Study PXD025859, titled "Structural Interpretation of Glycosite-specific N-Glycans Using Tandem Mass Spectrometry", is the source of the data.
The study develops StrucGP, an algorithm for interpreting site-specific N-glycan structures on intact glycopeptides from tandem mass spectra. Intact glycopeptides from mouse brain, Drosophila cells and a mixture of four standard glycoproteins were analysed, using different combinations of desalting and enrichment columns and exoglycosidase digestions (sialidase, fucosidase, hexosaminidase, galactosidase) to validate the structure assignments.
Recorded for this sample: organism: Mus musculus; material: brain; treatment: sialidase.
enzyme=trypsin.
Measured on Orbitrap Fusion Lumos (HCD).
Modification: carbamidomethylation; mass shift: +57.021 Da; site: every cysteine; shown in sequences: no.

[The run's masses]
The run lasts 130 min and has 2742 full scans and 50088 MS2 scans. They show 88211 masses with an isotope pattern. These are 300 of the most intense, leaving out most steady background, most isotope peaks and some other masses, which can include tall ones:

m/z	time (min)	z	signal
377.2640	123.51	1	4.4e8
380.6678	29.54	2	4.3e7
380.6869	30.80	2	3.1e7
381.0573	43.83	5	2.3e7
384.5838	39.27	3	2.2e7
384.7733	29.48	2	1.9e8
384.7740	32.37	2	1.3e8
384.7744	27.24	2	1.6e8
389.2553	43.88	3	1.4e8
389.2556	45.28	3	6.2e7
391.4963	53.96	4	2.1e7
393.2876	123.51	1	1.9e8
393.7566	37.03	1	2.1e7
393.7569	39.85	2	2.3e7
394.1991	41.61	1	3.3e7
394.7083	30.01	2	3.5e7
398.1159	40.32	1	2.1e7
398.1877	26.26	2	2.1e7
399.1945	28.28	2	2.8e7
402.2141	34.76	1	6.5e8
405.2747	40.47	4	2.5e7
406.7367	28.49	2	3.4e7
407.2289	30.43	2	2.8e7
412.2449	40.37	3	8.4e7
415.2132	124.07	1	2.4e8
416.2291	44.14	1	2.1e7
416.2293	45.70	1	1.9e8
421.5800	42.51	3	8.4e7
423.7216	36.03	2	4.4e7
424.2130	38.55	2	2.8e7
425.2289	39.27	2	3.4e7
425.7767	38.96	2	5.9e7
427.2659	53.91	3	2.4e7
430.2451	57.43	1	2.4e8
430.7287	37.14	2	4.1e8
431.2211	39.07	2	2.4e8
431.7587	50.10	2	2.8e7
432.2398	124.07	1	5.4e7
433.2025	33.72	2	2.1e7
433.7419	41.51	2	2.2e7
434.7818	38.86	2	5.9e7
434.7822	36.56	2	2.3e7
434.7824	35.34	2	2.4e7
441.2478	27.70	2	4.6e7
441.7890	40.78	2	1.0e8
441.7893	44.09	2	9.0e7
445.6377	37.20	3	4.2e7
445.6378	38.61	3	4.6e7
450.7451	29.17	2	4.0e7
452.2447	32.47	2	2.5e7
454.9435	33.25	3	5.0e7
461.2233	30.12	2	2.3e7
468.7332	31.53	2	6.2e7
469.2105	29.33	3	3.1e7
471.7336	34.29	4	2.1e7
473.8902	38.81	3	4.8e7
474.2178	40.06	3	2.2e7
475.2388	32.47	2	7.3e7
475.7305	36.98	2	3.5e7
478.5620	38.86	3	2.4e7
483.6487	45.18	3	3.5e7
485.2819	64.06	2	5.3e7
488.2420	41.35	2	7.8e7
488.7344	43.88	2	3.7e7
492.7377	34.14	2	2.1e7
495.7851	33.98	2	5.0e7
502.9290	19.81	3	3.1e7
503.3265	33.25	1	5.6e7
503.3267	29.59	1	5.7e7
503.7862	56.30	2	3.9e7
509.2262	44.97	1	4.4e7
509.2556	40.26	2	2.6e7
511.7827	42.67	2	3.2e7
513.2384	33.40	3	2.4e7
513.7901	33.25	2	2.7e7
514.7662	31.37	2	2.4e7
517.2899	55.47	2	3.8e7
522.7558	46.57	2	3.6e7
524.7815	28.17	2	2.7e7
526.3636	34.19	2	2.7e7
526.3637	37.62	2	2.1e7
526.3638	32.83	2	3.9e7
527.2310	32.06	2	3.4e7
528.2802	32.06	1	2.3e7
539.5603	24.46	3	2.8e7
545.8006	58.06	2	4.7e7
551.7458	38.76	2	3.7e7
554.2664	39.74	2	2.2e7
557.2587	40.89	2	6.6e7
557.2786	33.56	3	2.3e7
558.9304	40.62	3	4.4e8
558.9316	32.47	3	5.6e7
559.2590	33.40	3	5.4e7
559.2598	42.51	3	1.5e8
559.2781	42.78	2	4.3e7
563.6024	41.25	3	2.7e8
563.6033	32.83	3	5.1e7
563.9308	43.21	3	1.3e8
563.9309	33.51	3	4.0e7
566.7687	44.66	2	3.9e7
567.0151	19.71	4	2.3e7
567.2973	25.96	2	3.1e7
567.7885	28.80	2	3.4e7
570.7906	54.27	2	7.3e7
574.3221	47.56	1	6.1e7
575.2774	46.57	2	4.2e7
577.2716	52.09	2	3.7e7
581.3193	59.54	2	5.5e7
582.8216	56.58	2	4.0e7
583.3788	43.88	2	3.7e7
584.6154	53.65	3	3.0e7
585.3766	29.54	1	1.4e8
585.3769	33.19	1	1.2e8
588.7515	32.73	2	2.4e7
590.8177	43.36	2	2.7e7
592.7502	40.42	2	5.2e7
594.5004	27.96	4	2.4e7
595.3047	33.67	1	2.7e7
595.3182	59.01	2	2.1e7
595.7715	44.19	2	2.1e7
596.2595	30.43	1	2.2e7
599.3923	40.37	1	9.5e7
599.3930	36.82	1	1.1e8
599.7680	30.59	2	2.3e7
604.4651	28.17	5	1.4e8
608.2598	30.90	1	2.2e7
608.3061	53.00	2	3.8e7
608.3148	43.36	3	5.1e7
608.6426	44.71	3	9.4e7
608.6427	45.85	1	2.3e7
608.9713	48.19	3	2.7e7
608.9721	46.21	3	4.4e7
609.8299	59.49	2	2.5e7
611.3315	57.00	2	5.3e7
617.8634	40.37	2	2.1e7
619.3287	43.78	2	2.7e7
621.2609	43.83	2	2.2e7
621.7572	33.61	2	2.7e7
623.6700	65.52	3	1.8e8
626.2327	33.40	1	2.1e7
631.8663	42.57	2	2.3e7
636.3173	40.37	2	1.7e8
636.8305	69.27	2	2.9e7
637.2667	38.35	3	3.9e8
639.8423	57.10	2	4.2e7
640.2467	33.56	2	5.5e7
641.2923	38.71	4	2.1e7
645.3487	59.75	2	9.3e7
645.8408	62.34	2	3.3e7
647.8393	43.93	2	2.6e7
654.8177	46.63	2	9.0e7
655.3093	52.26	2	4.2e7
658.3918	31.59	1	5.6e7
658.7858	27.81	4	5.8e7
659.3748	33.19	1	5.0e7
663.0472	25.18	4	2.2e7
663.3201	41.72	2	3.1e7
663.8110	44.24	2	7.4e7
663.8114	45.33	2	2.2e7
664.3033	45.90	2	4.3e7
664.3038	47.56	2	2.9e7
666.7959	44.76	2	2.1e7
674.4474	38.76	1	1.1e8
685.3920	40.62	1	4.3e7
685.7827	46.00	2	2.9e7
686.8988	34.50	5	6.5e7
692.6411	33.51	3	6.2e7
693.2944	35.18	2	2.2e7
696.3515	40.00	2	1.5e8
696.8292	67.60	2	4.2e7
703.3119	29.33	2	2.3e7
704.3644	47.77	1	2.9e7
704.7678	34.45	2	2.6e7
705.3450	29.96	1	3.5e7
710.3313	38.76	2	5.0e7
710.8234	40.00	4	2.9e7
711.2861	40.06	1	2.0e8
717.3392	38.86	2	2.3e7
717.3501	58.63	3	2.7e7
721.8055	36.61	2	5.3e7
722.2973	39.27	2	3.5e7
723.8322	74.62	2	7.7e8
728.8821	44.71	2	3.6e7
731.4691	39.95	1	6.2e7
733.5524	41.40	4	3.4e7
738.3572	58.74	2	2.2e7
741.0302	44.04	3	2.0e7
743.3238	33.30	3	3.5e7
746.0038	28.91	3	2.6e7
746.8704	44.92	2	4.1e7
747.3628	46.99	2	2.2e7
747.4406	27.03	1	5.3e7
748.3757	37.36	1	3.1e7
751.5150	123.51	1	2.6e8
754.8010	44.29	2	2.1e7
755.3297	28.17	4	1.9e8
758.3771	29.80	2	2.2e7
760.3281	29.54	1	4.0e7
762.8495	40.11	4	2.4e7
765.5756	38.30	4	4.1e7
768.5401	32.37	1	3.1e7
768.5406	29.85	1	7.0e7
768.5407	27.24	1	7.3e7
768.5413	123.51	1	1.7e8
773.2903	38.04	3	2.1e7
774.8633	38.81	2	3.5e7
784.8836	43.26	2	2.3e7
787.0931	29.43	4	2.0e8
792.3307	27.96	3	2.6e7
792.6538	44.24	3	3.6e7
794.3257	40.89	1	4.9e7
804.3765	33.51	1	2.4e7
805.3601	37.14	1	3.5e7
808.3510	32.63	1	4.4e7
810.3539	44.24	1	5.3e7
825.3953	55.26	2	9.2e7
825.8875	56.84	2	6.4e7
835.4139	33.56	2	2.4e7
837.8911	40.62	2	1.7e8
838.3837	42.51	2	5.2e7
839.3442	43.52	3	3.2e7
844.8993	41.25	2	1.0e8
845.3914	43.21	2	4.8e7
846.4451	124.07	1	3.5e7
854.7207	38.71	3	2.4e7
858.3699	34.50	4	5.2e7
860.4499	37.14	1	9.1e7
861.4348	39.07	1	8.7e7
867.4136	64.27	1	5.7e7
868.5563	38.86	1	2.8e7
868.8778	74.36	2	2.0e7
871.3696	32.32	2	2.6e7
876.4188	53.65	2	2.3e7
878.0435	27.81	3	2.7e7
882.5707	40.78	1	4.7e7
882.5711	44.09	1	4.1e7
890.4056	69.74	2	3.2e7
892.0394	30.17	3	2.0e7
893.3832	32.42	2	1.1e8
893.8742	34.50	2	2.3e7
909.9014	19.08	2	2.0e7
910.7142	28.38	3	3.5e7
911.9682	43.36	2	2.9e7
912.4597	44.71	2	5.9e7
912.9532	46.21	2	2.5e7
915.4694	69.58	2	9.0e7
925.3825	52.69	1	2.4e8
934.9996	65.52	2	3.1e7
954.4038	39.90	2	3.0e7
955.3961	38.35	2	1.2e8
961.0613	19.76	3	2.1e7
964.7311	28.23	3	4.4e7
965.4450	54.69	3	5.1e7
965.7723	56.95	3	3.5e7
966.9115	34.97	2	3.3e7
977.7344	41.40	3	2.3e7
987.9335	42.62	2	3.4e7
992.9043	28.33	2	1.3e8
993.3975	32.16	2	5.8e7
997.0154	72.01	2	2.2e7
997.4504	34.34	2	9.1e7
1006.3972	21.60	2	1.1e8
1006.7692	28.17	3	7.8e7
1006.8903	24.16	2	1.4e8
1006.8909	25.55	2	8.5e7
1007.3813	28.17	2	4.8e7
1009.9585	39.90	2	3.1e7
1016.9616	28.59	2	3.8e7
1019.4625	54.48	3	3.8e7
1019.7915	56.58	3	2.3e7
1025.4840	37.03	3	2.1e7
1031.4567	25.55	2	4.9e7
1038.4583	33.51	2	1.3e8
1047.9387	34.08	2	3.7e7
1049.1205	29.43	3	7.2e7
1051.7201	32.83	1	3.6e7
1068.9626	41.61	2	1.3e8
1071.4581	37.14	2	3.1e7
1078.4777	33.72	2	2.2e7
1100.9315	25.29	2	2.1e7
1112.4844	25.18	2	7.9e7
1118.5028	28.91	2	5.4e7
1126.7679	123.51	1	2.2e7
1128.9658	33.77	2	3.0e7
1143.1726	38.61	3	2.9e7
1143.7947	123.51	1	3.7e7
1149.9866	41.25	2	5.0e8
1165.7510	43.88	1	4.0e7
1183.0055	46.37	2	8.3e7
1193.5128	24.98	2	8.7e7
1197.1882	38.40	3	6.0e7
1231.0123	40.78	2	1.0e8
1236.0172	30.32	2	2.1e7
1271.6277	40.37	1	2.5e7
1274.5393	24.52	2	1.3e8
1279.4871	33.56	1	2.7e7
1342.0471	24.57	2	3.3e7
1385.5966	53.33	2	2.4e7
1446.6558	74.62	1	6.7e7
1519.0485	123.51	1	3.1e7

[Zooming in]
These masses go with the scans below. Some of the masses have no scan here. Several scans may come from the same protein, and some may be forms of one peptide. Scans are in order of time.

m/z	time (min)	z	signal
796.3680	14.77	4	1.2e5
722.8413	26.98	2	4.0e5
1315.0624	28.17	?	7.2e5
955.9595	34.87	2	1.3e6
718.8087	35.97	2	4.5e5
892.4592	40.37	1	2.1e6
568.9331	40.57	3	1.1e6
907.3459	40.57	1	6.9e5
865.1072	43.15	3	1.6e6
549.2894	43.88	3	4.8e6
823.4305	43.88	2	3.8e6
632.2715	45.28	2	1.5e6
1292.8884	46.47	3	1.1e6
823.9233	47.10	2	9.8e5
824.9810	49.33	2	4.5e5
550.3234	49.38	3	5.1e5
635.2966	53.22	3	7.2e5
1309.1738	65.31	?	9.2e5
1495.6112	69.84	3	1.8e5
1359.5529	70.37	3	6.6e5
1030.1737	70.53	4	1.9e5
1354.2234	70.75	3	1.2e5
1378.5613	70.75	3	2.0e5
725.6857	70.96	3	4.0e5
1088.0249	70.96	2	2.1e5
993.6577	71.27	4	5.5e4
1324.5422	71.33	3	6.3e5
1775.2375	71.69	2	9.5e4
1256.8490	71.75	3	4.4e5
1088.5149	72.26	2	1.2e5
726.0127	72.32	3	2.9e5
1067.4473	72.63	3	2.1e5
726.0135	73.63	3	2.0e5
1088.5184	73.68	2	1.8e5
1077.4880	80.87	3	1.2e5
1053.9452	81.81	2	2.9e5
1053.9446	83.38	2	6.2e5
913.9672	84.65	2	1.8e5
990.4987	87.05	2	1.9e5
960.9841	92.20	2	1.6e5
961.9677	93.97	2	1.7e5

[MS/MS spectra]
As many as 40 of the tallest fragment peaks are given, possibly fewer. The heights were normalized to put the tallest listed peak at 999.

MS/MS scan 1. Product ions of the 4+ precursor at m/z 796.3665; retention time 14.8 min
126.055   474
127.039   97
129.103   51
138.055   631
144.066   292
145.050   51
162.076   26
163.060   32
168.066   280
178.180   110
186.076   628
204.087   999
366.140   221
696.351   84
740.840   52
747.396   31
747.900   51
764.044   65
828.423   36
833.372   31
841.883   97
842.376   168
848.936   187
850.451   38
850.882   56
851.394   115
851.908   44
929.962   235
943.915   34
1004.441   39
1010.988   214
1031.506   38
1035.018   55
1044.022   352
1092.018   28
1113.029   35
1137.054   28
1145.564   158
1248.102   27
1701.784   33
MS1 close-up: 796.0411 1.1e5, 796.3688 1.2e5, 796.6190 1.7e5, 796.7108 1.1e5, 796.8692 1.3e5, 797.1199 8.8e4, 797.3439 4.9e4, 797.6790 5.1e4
Peak identities: none made
ID: no reliable match

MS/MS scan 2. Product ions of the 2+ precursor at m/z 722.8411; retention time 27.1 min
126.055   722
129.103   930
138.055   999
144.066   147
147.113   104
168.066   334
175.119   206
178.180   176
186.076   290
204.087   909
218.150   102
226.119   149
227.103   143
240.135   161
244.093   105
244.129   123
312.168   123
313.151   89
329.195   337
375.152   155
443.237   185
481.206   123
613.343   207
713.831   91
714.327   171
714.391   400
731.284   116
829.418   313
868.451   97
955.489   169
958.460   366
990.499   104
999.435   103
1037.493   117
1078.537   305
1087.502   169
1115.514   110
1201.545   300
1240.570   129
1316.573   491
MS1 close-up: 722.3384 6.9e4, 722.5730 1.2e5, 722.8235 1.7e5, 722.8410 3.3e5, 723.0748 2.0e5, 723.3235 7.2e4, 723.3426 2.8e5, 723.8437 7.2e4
Peak identities: 1316.573 -> y12, 714.391 -> y7, 958.460 -> y9, 329.195 -> y3, 829.418 -> y8, 1201.545 -> y11, 613.343 -> y6, 175.119 -> y1, 443.237 -> y4, 714.327 -> parent-NH3++, 1087.502 -> y10, 226.119 -> b2-H2O, 227.103 -> b2-NH3, 312.168 -> y3-NH3, 244.129 -> b2, 731.284 -> b6, 713.831 -> parent-H2O++
ID: KDNEEDTGLNPGR
Reliability: 99%
Lower-ranked matches: n/a
Protein: Receptor-type tyrosine-protein phosphatase zeta (Ptprz1, B9EKR1)

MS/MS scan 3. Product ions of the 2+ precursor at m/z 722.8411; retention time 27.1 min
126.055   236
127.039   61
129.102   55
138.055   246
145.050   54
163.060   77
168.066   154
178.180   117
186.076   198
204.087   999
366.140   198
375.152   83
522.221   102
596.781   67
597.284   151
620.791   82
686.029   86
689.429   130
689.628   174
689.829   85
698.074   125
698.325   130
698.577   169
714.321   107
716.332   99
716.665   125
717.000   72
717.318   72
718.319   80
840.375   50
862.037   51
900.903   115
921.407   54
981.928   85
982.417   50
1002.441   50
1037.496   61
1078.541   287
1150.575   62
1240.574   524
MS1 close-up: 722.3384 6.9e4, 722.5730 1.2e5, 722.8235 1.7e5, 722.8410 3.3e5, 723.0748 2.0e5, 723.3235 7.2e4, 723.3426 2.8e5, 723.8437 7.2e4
Peak identities: 366.140 -> b6++, 714.321 -> parent-NH3++, 1002.441 -> b9
ID: KDNEEDTGLNPGR
Reliability: 50%
Lower-ranked matches: none of these [50%]
Protein: Receptor-type tyrosine-protein phosphatase zeta (Ptprz1, B9EKR1), if the peptide is right

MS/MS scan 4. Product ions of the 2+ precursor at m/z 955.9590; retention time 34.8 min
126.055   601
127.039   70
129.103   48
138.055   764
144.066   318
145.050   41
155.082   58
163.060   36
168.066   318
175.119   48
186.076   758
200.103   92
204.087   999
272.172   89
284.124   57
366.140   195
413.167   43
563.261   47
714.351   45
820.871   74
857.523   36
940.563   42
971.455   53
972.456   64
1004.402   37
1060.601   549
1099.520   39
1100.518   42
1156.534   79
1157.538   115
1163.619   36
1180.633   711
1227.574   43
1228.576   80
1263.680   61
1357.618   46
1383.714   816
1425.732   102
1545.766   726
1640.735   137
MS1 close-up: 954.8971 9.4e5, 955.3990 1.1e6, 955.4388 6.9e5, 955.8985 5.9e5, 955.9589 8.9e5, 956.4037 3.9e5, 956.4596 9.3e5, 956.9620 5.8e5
Peak identities: none made
ID: no peptide assigned

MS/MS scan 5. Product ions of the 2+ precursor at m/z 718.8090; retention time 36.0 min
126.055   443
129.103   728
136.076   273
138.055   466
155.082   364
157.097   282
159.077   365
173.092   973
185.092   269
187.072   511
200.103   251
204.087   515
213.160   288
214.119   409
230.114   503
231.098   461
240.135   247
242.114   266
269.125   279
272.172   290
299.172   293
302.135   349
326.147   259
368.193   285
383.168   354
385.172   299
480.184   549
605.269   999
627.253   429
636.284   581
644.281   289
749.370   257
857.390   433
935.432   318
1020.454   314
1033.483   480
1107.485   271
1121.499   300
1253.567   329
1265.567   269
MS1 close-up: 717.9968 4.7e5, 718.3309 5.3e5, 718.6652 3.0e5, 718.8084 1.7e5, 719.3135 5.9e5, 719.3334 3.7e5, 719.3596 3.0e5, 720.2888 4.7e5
Peak identities: 129.103 -> y1-H2O, 636.284 -> y6, 187.072 -> b2, 159.077 -> a2, 935.432 -> y9, 1121.499 -> y11, 749.370 -> y7
ID: GEEGEDAITGDTDK
Reliability: 90%
Lower-ranked matches: n/a
Protein: 480-kDa ankyrinG (Ank3, W6PPR4)

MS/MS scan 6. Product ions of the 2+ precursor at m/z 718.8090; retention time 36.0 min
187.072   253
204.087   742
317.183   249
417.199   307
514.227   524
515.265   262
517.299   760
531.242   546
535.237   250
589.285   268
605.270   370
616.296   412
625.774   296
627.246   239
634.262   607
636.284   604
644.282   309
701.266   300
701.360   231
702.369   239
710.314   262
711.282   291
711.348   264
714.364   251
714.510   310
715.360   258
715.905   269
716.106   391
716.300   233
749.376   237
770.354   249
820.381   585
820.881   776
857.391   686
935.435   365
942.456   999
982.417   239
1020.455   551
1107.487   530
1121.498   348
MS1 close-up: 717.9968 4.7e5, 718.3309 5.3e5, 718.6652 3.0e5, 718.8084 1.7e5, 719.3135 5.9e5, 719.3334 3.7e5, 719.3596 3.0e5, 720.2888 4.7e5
Same precursor as scan 5 and at about the same time. Recurring here: scan 5's b2, y6, y7, y9 and y11.
Peak identities: 636.284 -> y6, 935.435 -> y9, 1121.498 -> y11, 625.774 -> y12++, 187.072 -> b2, 535.237 -> y5, 749.376 -> y7
ID: GEEGEDAITGDTDK
Reliability: 90%
Lower-ranked matches: n/a
Protein: 480-kDa ankyrinG (Ank3, W6PPR4)

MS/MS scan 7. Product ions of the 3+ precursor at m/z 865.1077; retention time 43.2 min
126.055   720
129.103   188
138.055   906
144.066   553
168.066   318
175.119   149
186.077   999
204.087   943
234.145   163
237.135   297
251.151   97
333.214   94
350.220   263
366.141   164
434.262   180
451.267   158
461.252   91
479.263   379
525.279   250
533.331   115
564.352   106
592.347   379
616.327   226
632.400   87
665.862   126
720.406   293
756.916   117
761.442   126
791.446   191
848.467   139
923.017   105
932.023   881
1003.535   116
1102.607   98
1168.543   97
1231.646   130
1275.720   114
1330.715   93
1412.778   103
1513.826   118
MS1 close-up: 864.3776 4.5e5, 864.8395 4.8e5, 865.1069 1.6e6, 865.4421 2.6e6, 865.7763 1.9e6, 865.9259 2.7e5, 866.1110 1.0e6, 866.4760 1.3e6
Peak identities: 186.077 -> oxonium HexNAc-H2O, 204.087 -> oxonium HexNAc, 138.055 -> oxonium HexNAc fragment, 932.023 -> Y0++, 144.066 -> oxonium HexNAc fragment, 479.263 -> y9-NH3++, 168.066 -> oxonium HexNAc-2H2O, 237.135 -> b2, 350.220 -> b3, 616.327 -> b11++, 129.103 -> y1-H2O, 434.262 -> y4, 366.141 -> oxonium HexHexNAc, 234.145 -> y2, 451.267 -> b4, 1231.646 -> b11, 665.862 -> b12++, 761.442 -> y7, 1513.826 -> y14, 756.916 -> b14-H2O++, 1003.535 -> b9, 533.331 -> y5, 1275.720 -> y12, 1412.778 -> y13, 1102.607 -> b10, 251.151 -> internal HL, 333.214 -> y3, 1330.715 -> b12, 632.400 -> y6
ID: VHLTHSTLNVEVVTVSK and O-linked sugar of composition HexNAc2Hex2 (+730.264 Da), position not fixed by the fragments
Reliability: 90%
Lower-ranked matches: n/a
Protein: Versican core protein (Vcan, Q62059)

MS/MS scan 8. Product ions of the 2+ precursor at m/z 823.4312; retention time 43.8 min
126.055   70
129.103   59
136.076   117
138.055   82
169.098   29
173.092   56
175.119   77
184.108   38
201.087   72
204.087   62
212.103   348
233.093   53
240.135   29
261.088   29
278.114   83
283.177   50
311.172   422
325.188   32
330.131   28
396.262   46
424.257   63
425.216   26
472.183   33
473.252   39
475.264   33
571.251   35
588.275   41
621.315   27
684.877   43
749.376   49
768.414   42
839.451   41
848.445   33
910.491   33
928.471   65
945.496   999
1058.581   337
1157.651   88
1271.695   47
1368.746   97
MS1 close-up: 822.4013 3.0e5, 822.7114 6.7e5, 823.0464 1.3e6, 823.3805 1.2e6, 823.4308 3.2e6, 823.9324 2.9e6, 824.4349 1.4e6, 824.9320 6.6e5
Peak identities: 945.496 -> y8, 311.172 -> internal PNV, 212.103 -> internal NP, 1058.581 -> y9, 136.076 -> imm. Y, 1368.746 -> y12, 1157.651 -> y10, 278.114 -> b2, 175.119 -> y1, 928.471 -> y8-NH3, 424.257 -> internal PNVL, 749.376 -> y6, 1271.695 -> y11, 684.877 -> y12++, 588.275 -> b5, 473.252 -> y8++, 184.108 -> internal NP-CO, 571.251 -> b5-NH3, 472.183 -> b4-NH3, 848.445 -> y7, 325.188 -> internal PVQ, 261.088 -> b2-NH3, 621.315 -> y5, 425.216 -> internal NPNV
ID: YNPNVLPVQCTGKR
Reliability: 99%
Lower-ranked matches: n/a
Protein: Sodium/potassium-transporting ATPase subunit beta-1 (Atp1b1, P14094)

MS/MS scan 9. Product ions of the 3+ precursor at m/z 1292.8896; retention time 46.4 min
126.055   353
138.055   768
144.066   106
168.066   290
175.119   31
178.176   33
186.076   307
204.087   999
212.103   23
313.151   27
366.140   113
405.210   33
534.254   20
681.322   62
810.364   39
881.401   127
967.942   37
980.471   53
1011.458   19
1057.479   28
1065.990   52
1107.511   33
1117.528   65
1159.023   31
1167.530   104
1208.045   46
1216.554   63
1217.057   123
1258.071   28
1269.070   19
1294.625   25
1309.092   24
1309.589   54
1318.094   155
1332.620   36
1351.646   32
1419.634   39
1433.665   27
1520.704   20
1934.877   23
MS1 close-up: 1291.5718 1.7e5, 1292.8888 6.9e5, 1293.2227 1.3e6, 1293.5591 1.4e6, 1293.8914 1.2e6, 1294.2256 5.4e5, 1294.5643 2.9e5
Peak identities: 204.087 -> oxonium HexNAc, 138.055 -> oxonium HexNAc fragment, 186.076 -> oxonium HexNAc-H2O, 168.066 -> oxonium HexNAc-2H2O, 1318.094 -> Y1++, 881.401 -> y7, 1217.057 -> Y0++ 13C, 366.140 -> oxonium HexHexNAc, 144.066 -> oxonium HexNAc fragment, 1117.528 -> y9, 1216.554 -> Y0++, 681.322 -> y5, 980.471 -> y8, 1065.990 -> y19++, 810.364 -> y6, 1419.634 -> Y2++, 1332.620 -> y11, 405.210 -> y3, 175.119 -> y1, 1057.479 -> y19-NH3++, 1433.665 -> y12, 313.151 -> internal PNT, 212.103 -> internal PN, 534.254 -> y4, 1520.704 -> y13
ID: SDVPNTSPNSTSQHVAEFETER, glycosylated (about 1445 Da of glycan, composition uncertain)
Reliability: 90%
Lower-ranked matches: n/a
Protein: Receptor-type tyrosine-protein phosphatase zeta (Ptprz1, B9EKR1)

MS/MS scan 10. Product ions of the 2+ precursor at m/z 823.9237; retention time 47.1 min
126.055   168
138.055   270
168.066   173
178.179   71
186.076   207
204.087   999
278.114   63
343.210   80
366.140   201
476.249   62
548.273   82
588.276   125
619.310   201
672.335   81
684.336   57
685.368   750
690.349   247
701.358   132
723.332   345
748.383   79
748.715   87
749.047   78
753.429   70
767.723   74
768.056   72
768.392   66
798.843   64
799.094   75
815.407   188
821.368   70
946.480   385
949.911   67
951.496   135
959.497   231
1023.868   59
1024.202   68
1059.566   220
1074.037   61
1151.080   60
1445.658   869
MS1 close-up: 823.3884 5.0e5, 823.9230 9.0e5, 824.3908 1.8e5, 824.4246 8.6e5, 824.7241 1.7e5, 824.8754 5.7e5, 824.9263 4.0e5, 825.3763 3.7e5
Compared with scan 8, this peptide measures about 0.99 Da heavier. Shared peaks include that scan's b2 and b5. Moved by the same mass, divided by the ion's charge: that scan's y8 to 946.480, y9 to 1059.566, y12++ to 685.368.
Peak identities: 685.368 -> y12++, 946.480 -> y8, 1059.566 -> y9, 815.407 -> parent-NH3++, 701.358 -> b6, 588.276 -> b5, 343.210 -> y3-NH3, 278.114 -> b2, 684.336 -> b6-NH3
ID: YNPNVLPVQ(deam)CTGKR
Reliability: 55%
Lower-ranked matches: none of these [45%]
Protein: Sodium/potassium-transporting ATPase subunit beta-1 (Atp1b1, P14094), if the peptide is right

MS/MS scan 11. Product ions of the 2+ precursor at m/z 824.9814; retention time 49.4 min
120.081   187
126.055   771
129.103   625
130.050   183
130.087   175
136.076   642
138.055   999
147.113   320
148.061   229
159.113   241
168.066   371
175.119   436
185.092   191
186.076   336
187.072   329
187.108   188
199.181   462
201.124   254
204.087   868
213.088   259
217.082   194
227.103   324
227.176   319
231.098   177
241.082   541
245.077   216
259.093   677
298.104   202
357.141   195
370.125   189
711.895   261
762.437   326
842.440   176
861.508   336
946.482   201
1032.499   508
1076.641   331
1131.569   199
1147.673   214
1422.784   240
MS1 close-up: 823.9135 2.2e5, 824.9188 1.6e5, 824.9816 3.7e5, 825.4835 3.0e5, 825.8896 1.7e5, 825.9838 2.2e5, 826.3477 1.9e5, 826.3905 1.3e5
Peak identities: 129.103 -> y1-H2O, 199.181 -> a2, 861.508 -> y9, 1076.641 -> y11, 762.437 -> y8, 147.113 -> y1, 227.176 -> b2, 711.895 -> y15++, 1422.784 -> y15, 1147.673 -> y12, 130.087 -> y1-NH3
ID: ILSSTASKVSSAGLSLK
Reliability: 90%
Lower-ranked matches: n/a
Protein: Alpha-internexin (Ina, P46660)

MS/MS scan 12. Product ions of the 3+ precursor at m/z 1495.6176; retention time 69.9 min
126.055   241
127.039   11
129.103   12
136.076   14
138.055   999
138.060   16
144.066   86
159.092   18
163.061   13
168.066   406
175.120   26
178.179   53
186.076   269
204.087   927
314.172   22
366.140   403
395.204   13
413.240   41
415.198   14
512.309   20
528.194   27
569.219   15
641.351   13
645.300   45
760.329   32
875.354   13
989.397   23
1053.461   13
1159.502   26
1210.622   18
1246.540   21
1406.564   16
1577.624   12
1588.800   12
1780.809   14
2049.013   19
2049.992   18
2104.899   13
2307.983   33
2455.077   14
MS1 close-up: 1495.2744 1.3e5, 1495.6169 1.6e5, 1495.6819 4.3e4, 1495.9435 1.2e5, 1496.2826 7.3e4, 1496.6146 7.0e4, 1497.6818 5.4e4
Peak identities: 138.055 -> oxonium HexNAc fragment, 204.087 -> oxonium HexNAc, 168.066 -> oxonium HexNAc-2H2O, 366.140 -> oxonium HexHexNAc, 186.076 -> oxonium HexNAc-H2O, 144.066 -> oxonium HexNAc fragment, 645.300 -> y5, 2307.983 -> Y1, 760.329 -> y6, 528.194 -> oxonium Hex2HexNAc, 175.120 -> y1, 1159.502 -> y10, 989.397 -> y8, 1246.540 -> y11, 159.092 -> imm. W, 1406.564 -> y12, 136.076 -> imm. Y, 415.198 -> b3, 875.354 -> y7, 2104.899 -> Y0, 395.204 -> y3, 1577.624 -> y14
ID: LDWLGNCSGLNDDSYGYR, glycosylated (about 2378 Da of glycan, composition uncertain), taking the precursor as the M+2 isotope peak
Reliability: 90%
Lower-ranked matches: n/a
Protein: Sodium/potassium-transporting ATPase subunit beta-1 (Atp1b1, P14094)

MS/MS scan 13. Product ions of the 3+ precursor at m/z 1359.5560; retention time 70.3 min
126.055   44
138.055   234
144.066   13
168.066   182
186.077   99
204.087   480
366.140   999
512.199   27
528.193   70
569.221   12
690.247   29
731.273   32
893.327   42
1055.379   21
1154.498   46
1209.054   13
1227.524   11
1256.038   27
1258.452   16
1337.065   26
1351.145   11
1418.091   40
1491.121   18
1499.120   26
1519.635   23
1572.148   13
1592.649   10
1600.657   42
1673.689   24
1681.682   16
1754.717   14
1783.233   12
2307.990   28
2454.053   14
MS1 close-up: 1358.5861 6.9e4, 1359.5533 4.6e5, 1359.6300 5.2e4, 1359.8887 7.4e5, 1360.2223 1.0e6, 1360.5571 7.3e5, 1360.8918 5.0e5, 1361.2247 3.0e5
Peak identities: none made
ID: no reliable match

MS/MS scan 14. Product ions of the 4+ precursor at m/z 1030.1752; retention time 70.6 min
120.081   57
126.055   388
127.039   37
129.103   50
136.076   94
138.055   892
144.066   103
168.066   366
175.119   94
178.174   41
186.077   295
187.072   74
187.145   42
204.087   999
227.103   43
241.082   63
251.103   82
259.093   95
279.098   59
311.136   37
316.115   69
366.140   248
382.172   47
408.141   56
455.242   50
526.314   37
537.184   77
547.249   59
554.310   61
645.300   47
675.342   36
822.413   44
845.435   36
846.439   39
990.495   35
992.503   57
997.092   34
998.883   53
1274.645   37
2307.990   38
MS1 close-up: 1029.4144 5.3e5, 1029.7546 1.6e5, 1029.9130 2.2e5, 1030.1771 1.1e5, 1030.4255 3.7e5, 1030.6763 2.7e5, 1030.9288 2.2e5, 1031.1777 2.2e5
Peak identities: none made
ID: no confident match

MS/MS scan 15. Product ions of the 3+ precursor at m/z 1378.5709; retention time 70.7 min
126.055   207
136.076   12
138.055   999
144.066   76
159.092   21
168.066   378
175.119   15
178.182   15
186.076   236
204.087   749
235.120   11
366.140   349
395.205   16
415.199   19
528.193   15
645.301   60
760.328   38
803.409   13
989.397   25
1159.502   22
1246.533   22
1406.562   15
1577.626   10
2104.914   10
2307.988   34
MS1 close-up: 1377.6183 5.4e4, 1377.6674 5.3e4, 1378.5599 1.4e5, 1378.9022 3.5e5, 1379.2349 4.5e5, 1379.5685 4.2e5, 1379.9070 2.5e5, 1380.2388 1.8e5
Peak identities: 138.055 -> oxonium HexNAc fragment, 204.087 -> oxonium HexNAc, 168.066 -> oxonium HexNAc-2H2O, 366.140 -> oxonium HexHexNAc, 186.076 -> oxonium HexNAc-H2O, 144.066 -> oxonium HexNAc fragment, 645.301 -> y5, 760.328 -> y6, 2307.988 -> Y1, 989.397 -> y8, 1159.502 -> y10, 1246.533 -> y11, 159.092 -> imm. W, 415.199 -> b3, 395.205 -> y3, 175.119 -> y1, 528.193 -> oxonium Hex2HexNAc, 1406.562 -> y12, 136.076 -> imm. Y, 2104.914 -> Y0, 1577.626 -> y14
ID: LDWLGNCSGLNDDSYGYR plus an N-glycan near 2029 Da; its composition is open
Reliability: 90%
Lower-ranked matches: n/a
Protein: Sodium/potassium-transporting ATPase subunit beta-1 (Atp1b1, P14094)

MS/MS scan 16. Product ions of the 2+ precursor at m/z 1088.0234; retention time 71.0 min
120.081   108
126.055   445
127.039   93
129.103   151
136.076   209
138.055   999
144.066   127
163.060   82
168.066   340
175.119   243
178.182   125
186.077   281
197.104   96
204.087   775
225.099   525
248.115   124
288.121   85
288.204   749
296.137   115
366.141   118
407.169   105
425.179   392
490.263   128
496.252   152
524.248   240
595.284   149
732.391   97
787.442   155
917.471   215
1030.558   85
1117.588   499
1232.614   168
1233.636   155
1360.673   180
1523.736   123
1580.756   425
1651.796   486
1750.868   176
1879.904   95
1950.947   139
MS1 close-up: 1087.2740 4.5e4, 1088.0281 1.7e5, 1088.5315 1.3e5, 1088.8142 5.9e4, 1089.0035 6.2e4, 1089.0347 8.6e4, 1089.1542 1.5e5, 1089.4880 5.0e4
Peak identities: 288.204 -> y2, 225.099 -> b2, 1117.588 -> y10, 1651.796 -> y15, 1580.756 -> y14, 425.179 -> b4, 175.119 -> y1, 524.248 -> b5, 917.471 -> y8, 136.076 -> imm. Y, 1360.673 -> y12, 1750.868 -> y16, 1232.614 -> y11, 496.252 -> a5, 595.284 -> b6, 1950.947 -> y18, 490.263 -> y4, 1523.736 -> y13, 296.137 -> b3, 407.169 -> b4-H2O, 732.391 -> y6, 197.104 -> a2, 1879.904 -> y17, 288.121 -> internal SAE, 1030.558 -> y9
ID: HSAEVAGYQDSIGQLESDLR
Reliability: 99%
Lower-ranked matches: n/a
Protein: Alpha-internexin (Ina, P46660)

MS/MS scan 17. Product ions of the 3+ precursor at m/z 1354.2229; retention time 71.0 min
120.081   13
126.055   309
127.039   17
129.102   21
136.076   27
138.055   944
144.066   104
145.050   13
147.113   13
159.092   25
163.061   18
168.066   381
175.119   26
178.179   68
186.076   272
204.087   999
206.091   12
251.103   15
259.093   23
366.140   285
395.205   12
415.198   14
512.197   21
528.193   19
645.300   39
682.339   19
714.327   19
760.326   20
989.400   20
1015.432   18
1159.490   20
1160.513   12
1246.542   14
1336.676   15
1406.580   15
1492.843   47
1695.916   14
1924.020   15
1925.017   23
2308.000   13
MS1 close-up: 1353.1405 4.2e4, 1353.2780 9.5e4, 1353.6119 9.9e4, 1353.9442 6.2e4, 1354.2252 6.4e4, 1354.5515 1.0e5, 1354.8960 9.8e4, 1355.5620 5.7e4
Peak identities: none made
ID: no peptide assigned

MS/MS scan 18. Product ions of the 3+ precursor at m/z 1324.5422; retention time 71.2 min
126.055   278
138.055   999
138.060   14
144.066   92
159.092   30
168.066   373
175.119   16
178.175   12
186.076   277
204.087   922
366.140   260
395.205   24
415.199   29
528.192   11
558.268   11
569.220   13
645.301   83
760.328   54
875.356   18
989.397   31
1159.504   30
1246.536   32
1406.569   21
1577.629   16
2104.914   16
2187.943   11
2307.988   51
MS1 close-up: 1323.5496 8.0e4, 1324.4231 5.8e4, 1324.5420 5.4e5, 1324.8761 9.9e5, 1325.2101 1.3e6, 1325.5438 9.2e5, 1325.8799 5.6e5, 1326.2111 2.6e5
Peak identities: 138.055 -> oxonium HexNAc fragment, 204.087 -> oxonium HexNAc, 168.066 -> oxonium HexNAc-2H2O, 186.076 -> oxonium HexNAc-H2O, 366.140 -> oxonium HexHexNAc, 144.066 -> oxonium HexNAc fragment, 645.301 -> y5, 760.328 -> y6, 2307.988 -> Y1, 1246.536 -> y11, 989.397 -> y8, 1159.504 -> y10, 159.092 -> imm. W, 415.199 -> b3, 395.205 -> y3, 1406.569 -> y12, 875.356 -> y7, 175.119 -> y1, 1577.629 -> y14, 2104.914 -> Y0, 528.192 -> oxonium Hex2HexNAc, 558.268 -> y4
ID: LDWLGN(HexNAc6Hex4)CSGLNDDSYGYR
Reliability: 90%
Lower-ranked matches: n/a
Protein: Sodium/potassium-transporting ATPase subunit beta-1 (Atp1b1, P14094)

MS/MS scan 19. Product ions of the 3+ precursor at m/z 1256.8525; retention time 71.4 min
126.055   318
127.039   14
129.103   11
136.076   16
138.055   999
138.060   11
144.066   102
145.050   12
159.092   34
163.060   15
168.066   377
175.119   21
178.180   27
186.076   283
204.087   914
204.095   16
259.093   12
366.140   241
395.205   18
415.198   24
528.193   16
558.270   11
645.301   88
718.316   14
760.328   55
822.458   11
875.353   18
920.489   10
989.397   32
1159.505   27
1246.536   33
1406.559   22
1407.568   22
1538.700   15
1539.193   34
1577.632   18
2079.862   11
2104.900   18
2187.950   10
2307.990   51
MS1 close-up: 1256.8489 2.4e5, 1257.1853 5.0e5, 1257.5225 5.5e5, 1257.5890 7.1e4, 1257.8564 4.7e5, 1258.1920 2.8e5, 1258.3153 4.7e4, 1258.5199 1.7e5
Peak identities: 138.055 -> oxonium HexNAc fragment, 204.087 -> oxonium HexNAc, 168.066 -> oxonium HexNAc-2H2O, 186.076 -> oxonium HexNAc-H2O, 366.140 -> oxonium HexHexNAc, 144.066 -> oxonium HexNAc fragment, 645.301 -> y5, 760.328 -> y6, 2307.990 -> Y1, 159.092 -> imm. W, 1246.536 -> y11, 989.397 -> y8, 1159.505 -> y10, 415.198 -> b3, 1407.568 -> y12 13C, 1406.559 -> y12, 175.119 -> y1, 2104.900 -> Y0, 1577.632 -> y14, 875.353 -> y7, 395.205 -> y3, 528.193 -> oxonium Hex2HexNAc, 136.076 -> imm. Y, 558.270 -> y4
ID: LDWLGNCSGLNDDSYGYR plus an N-glycan near 1664 Da; its composition is open
Reliability: 90%
Lower-ranked matches: n/a
Protein: Sodium/potassium-transporting ATPase subunit beta-1 (Atp1b1, P14094)

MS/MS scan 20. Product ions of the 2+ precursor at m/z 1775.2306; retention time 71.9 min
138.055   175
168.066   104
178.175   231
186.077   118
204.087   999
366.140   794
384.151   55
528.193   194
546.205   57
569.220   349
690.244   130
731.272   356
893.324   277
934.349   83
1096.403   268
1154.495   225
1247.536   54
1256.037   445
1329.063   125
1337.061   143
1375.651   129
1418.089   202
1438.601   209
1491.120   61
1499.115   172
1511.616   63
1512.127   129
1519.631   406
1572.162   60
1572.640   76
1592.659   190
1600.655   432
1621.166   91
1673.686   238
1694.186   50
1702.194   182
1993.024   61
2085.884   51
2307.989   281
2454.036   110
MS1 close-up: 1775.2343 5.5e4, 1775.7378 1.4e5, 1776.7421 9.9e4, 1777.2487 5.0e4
Peak identities: none made
ID: no confident match

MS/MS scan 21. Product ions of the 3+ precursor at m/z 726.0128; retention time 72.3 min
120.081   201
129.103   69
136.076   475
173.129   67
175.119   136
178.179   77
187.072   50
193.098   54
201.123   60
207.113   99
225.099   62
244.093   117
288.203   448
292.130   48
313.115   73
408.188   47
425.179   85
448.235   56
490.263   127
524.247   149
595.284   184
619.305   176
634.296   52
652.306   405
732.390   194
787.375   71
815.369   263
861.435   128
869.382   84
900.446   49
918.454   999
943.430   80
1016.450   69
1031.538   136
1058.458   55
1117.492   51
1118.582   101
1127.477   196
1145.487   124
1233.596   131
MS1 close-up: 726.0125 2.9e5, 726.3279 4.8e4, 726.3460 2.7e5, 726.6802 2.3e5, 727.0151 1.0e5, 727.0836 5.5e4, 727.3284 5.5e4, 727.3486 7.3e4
Compared with scan 16, the neutral mass is about 0.98 Da heavier. Recurring here: that scan's b2, b4, b5, b6, y1, y2, y4 and y6. Shifted by that mass: that scan's y8 to 918.454, y9 to 1031.538, y11 to 1233.596.
Peak identities: 918.454 -> y8, 136.076 -> imm. Y, 288.203 -> y2, 652.306 -> b7, 815.369 -> b8, 1127.477 -> b11-H2O, 732.390 -> y6, 595.284 -> b6, 619.305 -> y5, 524.247 -> b5, 175.119 -> y1, 1031.538 -> y9, 1233.596 -> y11, 861.435 -> y7, 490.263 -> y4, 1145.487 -> b11, 244.093 -> internal QD, 425.179 -> b4, 943.430 -> b9, 787.375 -> a8, 173.129 -> internal SI-CO, 225.099 -> b2, 201.123 -> internal SI, 1058.458 -> b10, 634.296 -> b7-H2O, 1117.492 -> a11, 187.072 -> internal GQ(deam), 900.446 -> y8-H2O, 292.130 -> internal YQ, 408.188 -> b8++
ID: HSAEVAGYQDSIGQ(deam)LESDLR
Reliability: 99%
Lower-ranked matches: n/a
Protein: Alpha-internexin (Ina, P46660)

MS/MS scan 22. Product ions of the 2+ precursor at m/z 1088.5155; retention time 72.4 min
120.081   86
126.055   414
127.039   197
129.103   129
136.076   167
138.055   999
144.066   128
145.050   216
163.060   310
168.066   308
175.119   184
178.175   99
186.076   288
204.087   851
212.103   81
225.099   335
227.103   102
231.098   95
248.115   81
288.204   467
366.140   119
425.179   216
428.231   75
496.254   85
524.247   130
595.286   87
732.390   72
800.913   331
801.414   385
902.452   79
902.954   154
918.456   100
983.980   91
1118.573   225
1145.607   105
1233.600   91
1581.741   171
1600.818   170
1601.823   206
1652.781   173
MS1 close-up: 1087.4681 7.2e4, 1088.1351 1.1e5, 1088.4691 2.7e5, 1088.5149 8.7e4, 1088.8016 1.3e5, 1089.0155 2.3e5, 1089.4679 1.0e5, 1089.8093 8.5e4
Same neutral mass as scan 21, at another charge and at about the same time. Shared peaks include scan 21's b4, b5, b6, y1, y2, y6, y8 and y11.
Peak identities: 288.204 -> y2, 225.099 -> b2, 1118.573 -> y10, 425.179 -> b4, 175.119 -> y1, 1652.781 -> y15, 1581.741 -> y14, 136.076 -> imm. Y, 524.247 -> b5, 918.456 -> y8, 1233.600 -> y11, 595.286 -> b6, 496.254 -> a5, 732.390 -> y6
ID: HSAEVAGYQDSIGQ(deam)LESDLR
Reliability: 95%
Lower-ranked matches: n/a
Protein: Alpha-internexin (Ina, P46660)

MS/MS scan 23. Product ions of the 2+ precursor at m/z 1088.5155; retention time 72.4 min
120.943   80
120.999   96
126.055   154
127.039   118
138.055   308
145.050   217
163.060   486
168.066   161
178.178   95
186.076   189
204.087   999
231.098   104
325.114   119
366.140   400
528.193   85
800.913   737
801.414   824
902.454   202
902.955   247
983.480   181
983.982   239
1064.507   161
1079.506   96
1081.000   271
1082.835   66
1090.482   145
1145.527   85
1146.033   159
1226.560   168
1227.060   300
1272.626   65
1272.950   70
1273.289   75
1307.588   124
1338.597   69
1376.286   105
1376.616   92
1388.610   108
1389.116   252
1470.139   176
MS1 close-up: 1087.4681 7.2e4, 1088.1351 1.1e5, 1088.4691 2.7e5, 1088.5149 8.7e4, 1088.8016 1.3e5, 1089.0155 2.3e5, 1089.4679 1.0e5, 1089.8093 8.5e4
Peak identities: none made
ID: not identified

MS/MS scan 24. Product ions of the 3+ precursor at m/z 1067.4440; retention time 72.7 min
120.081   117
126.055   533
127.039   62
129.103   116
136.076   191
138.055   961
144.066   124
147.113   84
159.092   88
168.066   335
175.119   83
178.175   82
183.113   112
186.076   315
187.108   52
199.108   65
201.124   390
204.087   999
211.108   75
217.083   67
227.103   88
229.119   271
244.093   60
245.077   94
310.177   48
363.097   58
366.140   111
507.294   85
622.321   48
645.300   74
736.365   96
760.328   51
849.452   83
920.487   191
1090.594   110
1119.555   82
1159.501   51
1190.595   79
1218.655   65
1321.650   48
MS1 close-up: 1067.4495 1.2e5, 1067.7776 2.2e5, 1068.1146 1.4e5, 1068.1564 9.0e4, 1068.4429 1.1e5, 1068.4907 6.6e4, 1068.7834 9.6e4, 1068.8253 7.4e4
Peak identities: none made
ID: not identified

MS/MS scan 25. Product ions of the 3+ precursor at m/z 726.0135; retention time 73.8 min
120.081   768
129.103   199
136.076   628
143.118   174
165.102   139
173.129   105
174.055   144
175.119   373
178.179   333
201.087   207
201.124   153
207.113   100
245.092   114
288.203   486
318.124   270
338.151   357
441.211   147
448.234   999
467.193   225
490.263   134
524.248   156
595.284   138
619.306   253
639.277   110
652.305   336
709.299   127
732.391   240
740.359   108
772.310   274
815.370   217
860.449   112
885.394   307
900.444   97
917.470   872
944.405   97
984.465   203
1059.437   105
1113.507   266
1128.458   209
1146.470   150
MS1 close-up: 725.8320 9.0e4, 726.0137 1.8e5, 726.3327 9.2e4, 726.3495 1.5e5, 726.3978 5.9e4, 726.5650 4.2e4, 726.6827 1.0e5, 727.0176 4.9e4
The same precursor as scan 21. A modification may sit on another residue here, which would move the fragments between the two sites. The peaks in common include that scan's b6, b7, b8, y1, y2, y4, y5 and y6.
Peak identities: 917.470 -> y8, 136.076 -> imm. Y, 288.203 -> y2, 175.119 -> y1, 652.305 -> b7, 619.306 -> y5, 732.391 -> y6, 815.370 -> b8, 1128.458 -> b11-H2O, 201.087 -> internal AE, 524.248 -> b5, 201.124 -> internal SI, 1146.470 -> b11, 595.284 -> b6, 490.263 -> y4, 860.449 -> y7, 173.129 -> internal SI-CO, 1059.437 -> b10, 900.444 -> y8-NH3, 944.405 -> b9
ID: HSAEVAGYQ(deam)DSIGQLESDLR
Reliability: 99%
Lower-ranked matches: n/a
Protein: Alpha-internexin (Ina, P46660)

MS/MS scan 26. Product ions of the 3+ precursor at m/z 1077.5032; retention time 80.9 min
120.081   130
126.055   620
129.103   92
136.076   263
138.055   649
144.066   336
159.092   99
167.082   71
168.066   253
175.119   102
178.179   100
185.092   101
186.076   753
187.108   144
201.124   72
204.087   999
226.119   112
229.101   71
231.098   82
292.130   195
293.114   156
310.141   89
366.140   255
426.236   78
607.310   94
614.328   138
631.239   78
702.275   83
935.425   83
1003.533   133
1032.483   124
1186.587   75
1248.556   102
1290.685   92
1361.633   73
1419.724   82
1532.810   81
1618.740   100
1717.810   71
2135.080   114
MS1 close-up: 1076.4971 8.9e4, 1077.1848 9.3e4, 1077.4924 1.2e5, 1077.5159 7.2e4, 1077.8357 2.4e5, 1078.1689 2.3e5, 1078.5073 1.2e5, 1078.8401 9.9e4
Peak identities: none made
ID: no reliable match

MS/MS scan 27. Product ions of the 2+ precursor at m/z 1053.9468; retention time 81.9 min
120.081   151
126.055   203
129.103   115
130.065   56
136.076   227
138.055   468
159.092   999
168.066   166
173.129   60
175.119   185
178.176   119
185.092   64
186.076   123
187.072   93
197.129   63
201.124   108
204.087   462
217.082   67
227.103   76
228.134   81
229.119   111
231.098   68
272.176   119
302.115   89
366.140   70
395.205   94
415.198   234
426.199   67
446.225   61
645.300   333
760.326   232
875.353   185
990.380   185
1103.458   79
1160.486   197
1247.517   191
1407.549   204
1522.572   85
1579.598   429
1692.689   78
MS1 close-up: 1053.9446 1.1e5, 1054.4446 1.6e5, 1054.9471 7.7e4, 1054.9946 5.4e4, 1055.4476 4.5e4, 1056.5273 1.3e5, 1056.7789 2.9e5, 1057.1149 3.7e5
Peak identities: 159.092 -> imm. W, 1579.598 -> y14, 645.300 -> y5, 415.198 -> b3, 760.326 -> y6, 136.076 -> imm. Y, 1407.549 -> y12, 1160.486 -> y10, 1247.517 -> y11, 875.353 -> y7, 175.119 -> y1, 990.380 -> y8, 229.119 -> b2, 201.124 -> a2, 395.205 -> y3, 302.115 -> internal DW, 1522.572 -> y13, 1103.458 -> y9, 1692.689 -> y15
ID: LDWLGN(deam)CSGLN(deam)DDSYGYR
Reliability: 99%
Lower-ranked matches: n/a
Protein: Sodium/potassium-transporting ATPase subunit beta-1 (Atp1b1, P14094)

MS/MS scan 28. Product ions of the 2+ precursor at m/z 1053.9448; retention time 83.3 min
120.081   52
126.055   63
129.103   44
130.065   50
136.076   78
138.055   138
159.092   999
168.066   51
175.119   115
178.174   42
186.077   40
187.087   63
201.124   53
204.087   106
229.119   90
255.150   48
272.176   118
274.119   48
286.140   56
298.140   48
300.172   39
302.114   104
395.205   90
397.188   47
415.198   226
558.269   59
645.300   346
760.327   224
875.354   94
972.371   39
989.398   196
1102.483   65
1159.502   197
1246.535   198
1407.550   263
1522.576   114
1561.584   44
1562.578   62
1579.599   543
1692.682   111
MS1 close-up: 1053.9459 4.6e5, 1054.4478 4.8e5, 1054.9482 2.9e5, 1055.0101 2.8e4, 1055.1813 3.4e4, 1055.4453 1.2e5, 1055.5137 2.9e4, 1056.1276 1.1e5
The same precursor as scan 27. Recurring here: that scan's y3, y5, y6, y7, y12, y13, y14 and y15.
Peak identities: 159.092 -> imm. W, 1579.599 -> y14, 645.300 -> y5, 1407.550 -> y12, 415.198 -> b3, 760.327 -> y6, 272.176 -> internal WL-CO, 175.119 -> y1, 1522.576 -> y13, 1692.682 -> y15, 302.114 -> internal DW, 875.354 -> y7, 229.119 -> b2, 395.205 -> y3, 136.076 -> imm. Y, 1562.578 -> y14-NH3, 558.269 -> y4, 286.140 -> internal LGN(deam), 201.124 -> a2, 274.119 -> internal DW-CO, 397.188 -> b3-H2O, 1561.584 -> y14-H2O, 300.172 -> internal WL, 972.371 -> y8-H2O
ID: LDWLGN(deam)CSGLN(deam)DDSYGYR
Reliability: 80%
Lower-ranked matches: LDWLGN(deam)CSGLNDDSYGYR via the M+1 peak [20%]
The 1 Da shift has two readings: isotope or deamidation.
Protein: Sodium/potassium-transporting ATPase subunit beta-1 (Atp1b1, P14094)

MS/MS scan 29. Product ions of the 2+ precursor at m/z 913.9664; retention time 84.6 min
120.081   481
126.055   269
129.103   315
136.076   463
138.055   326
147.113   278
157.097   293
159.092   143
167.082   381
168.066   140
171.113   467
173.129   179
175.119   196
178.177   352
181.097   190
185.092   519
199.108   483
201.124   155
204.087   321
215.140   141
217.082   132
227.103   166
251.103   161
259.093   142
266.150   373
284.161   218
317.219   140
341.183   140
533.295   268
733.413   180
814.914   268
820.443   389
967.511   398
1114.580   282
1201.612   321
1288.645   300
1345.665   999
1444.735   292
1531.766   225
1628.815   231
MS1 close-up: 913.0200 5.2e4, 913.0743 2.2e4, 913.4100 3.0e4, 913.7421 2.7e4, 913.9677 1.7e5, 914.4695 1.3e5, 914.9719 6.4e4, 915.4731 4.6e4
Peak identities: none made
ID: none found

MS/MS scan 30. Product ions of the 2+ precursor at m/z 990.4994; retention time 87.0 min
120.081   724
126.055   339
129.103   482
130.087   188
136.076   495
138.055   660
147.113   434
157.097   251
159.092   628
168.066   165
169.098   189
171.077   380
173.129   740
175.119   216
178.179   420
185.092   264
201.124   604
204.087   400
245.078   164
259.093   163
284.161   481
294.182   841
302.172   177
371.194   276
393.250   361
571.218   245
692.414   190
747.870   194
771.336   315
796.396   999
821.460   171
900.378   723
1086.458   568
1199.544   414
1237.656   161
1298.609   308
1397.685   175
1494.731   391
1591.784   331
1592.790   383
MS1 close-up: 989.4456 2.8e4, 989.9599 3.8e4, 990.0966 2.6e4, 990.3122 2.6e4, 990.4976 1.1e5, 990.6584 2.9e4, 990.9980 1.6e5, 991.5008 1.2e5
Peak identities: 796.396 -> y13++, 294.182 -> y2, 173.129 -> a2, 120.081 -> imm. F, 159.092 -> imm. W, 201.124 -> b2, 129.103 -> y1-H2O, 284.161 -> b3-H2O, 147.113 -> y1, 1494.731 -> y12, 1592.790 -> y13 13C, 393.250 -> y3, 1591.784 -> y13, 371.194 -> b4-H2O, 185.092 -> internal SP, 157.097 -> internal SP-CO, 571.218 -> internal PPCTD, 747.870 -> y12++, 692.414 -> y5, 130.087 -> y1-NH3, 302.172 -> b3, 1397.685 -> y11, 821.460 -> y6, 1237.656 -> y10
ID: SLTSPPCTDTVEWIVFK
Reliability: 99%
Lower-ranked matches: n/a
Protein: Receptor-type tyrosine-protein phosphatase zeta (Ptprz1, B9EKR1)

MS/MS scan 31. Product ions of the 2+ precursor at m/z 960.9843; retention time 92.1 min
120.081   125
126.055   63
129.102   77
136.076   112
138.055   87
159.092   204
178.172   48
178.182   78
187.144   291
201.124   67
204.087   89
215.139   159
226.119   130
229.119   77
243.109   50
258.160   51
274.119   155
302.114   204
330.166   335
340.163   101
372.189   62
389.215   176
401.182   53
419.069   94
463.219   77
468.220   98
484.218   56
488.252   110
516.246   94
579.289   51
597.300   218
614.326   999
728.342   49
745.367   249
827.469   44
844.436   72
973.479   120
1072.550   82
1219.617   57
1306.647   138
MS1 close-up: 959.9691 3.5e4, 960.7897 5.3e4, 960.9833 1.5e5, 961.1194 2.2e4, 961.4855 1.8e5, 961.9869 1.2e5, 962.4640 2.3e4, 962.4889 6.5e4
Peak identities: 614.326 -> y5, 330.166 -> b3, 187.144 -> a2, 745.367 -> y6, 597.300 -> b5-H2O, 159.092 -> imm. W, 302.114 -> internal DW, 389.215 -> y3, 215.139 -> b2, 274.119 -> internal DW-CO, 1306.647 -> y11, 226.119 -> internal PQ, 120.081 -> imm. F, 973.479 -> y8, 488.252 -> a4, 340.163 -> internal PQN, 468.220 -> internal PQNQ, 516.246 -> b4, 1072.550 -> y9, 463.219 -> internal SFVE, 129.102 -> y1-H2O, 229.119 -> internal ID, 844.436 -> y7, 201.124 -> internal ID-CO, 372.189 -> y3-NH3, 1219.617 -> y10, 401.182 -> internal DWV, 243.109 -> internal QN, 728.342 -> y6-NH3
ID: TIDWVSFVEVMPQNQK
Reliability: 99%
Lower-ranked matches: n/a
Protein: ATP synthase peripheral stalk subunit d, mitochondrial (Atp5pd, Q9DCX2)

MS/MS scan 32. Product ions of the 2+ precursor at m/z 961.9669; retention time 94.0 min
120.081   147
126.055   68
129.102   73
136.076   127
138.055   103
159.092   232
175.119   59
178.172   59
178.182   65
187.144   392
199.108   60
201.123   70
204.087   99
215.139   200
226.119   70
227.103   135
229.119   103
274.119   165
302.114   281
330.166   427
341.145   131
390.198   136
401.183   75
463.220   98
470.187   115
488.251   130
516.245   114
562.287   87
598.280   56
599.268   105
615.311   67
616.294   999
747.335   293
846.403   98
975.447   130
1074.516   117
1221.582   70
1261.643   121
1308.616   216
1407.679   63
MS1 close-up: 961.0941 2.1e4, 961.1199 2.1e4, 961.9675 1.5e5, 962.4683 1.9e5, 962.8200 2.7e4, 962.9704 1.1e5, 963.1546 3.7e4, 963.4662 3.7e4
Relative to scan 31, this peptide measures about 1.97 Da heavier. Shared peaks include scan 31's b2, b3 and b4. Shifted by that mass: that scan's y5 to 616.294, y6 to 747.335, y7 to 846.403, y8 to 975.447, y9 to 1074.516.
Peak identities: 616.294 -> y5, 330.166 -> b3, 187.144 -> a2, 747.335 -> y6, 302.114 -> internal DW, 159.092 -> imm. W, 1308.616 -> y11, 215.139 -> b2, 274.119 -> internal DW-CO, 120.081 -> imm. F, 390.198 -> y3, 227.103 -> internal PQ(deam), 341.145 -> internal PQ(deam)N, 975.447 -> y8, 488.251 -> a4, 1074.516 -> y9, 470.187 -> internal PQ(deam)NQ(deam), 516.245 -> b4, 599.268 -> y5-NH3, 229.119 -> internal ID, 463.220 -> internal SFVE, 846.403 -> y7, 401.183 -> internal DWV, 129.102 -> y1-H2O, 201.123 -> internal ID-CO, 1221.582 -> y10, 615.311 -> b5, 1407.679 -> y12, 199.108 -> internal PQ(deam)-CO
ID: TIDWVSFVEVMPQ(deam)NQ(deam)K
Reliability: 80%
Lower-ranked matches: TIDWVSFVEVMPQ(deam)N(deam)QK [15%]
Same sequence; the site is what is uncertain.
Protein: ATP synthase peripheral stalk subunit d, mitochondrial (Atp5pd, Q9DCX2)

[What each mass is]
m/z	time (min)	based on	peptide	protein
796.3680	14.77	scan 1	no label	-
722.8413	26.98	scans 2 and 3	KDNEEDTGLNPGR	Ptprz1
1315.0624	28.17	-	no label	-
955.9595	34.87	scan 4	no label	-
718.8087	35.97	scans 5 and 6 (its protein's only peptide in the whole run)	GEEGEDAITGDTDK	Ank3 (rests on one peptide)
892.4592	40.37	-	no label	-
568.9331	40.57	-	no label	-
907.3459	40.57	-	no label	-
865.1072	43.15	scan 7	VHLTHSTLNVEVVTVSK, carrying O-linked sugar of composition HexNAc2Hex2 (+730.264 Da) at an undetermined site	Vcan
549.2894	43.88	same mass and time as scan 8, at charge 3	YNPNVLPVQCTGKR	Atp1b1
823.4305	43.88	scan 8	YNPNVLPVQCTGKR	Atp1b1
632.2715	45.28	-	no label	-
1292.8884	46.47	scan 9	SDVPNTSPNSTSQHVAEFETER carrying about 1445 Da of N-glycan of unsettled composition	Ptprz1
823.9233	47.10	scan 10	YNPNVLPVQ(deam)CTGKR (uncertain)	Atp1b1, if the peptide is right
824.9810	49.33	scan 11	ILSSTASKVSSAGLSLK	Ina
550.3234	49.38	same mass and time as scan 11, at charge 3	ILSSTASKVSSAGLSLK	Ina
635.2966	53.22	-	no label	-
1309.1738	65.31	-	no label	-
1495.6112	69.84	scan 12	LDWLGNCSGLNDDSYGYR carrying about 2378 Da of N-glycan of unsettled composition, taking the precursor as the M+2 isotope peak	Atp1b1
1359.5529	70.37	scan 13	no label	-
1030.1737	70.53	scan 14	no label	-
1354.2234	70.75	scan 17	no label	-
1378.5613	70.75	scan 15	LDWLGNCSGLNDDSYGYR, glycosylated (about 2029 Da of glycan, composition uncertain)	Atp1b1
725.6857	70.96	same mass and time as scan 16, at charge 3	HSAEVAGYQDSIGQLESDLR	Ina
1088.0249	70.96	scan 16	HSAEVAGYQDSIGQLESDLR	Ina
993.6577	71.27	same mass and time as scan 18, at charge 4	LDWLGN(HexNAc6Hex4)CSGLNDDSYGYR	Atp1b1
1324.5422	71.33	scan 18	LDWLGN(HexNAc6Hex4)CSGLNDDSYGYR	Atp1b1
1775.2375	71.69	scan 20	no label	-
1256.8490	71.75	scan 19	LDWLGNCSGLNDDSYGYR carrying about 1664 Da of N-glycan of unsettled composition	Atp1b1
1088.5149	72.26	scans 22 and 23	HSAEVAGYQDSIGQ(deam)LESDLR	Ina
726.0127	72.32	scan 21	HSAEVAGYQDSIGQ(deam)LESDLR	Ina
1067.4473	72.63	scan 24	no label	-
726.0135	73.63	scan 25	HSAEVAGYQ(deam)DSIGQLESDLR	Ina
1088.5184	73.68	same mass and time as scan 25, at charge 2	HSAEVAGYQ(deam)DSIGQLESDLR	Ina
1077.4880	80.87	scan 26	no label	-
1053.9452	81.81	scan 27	LDWLGN(deam)CSGLN(deam)DDSYGYR	Atp1b1
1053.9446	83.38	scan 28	LDWLGN(deam)CSGLN(deam)DDSYGYR (uncertain)	Atp1b1
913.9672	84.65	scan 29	no label	-
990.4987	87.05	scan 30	SLTSPPCTDTVEWIVFK	Ptprz1
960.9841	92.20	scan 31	TIDWVSFVEVMPQNQK	Atp5pd
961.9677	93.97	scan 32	TIDWVSFVEVMPQ(deam)NQ(deam)K (site uncertain)	Atp5pd

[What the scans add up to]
- Scans 2, 9 and 30: 3 peptides of Receptor-type tyrosine-protein phosphatase zeta (Ptprz1, B9EKR1). These scans cover residues 234-250, 435-447 and 493-514 of its 2312 residues. Scan 3 may belong here too.
- Scans 8, 12, 15, 18, 19, 27 and 28: 2 peptides of Sodium/potassium-transporting ATPase subunit beta-1 (Atp1b1, P14094). These scans cover residues 153-170 and 205-218 of its 304 residues. Scan 10 may belong here too.
- Scans 11, 16, 21, 22 and 25: 2 peptides of Alpha-internexin (Ina, P46660). These scans cover residues 347-366 and 431-447 of its 501 residues.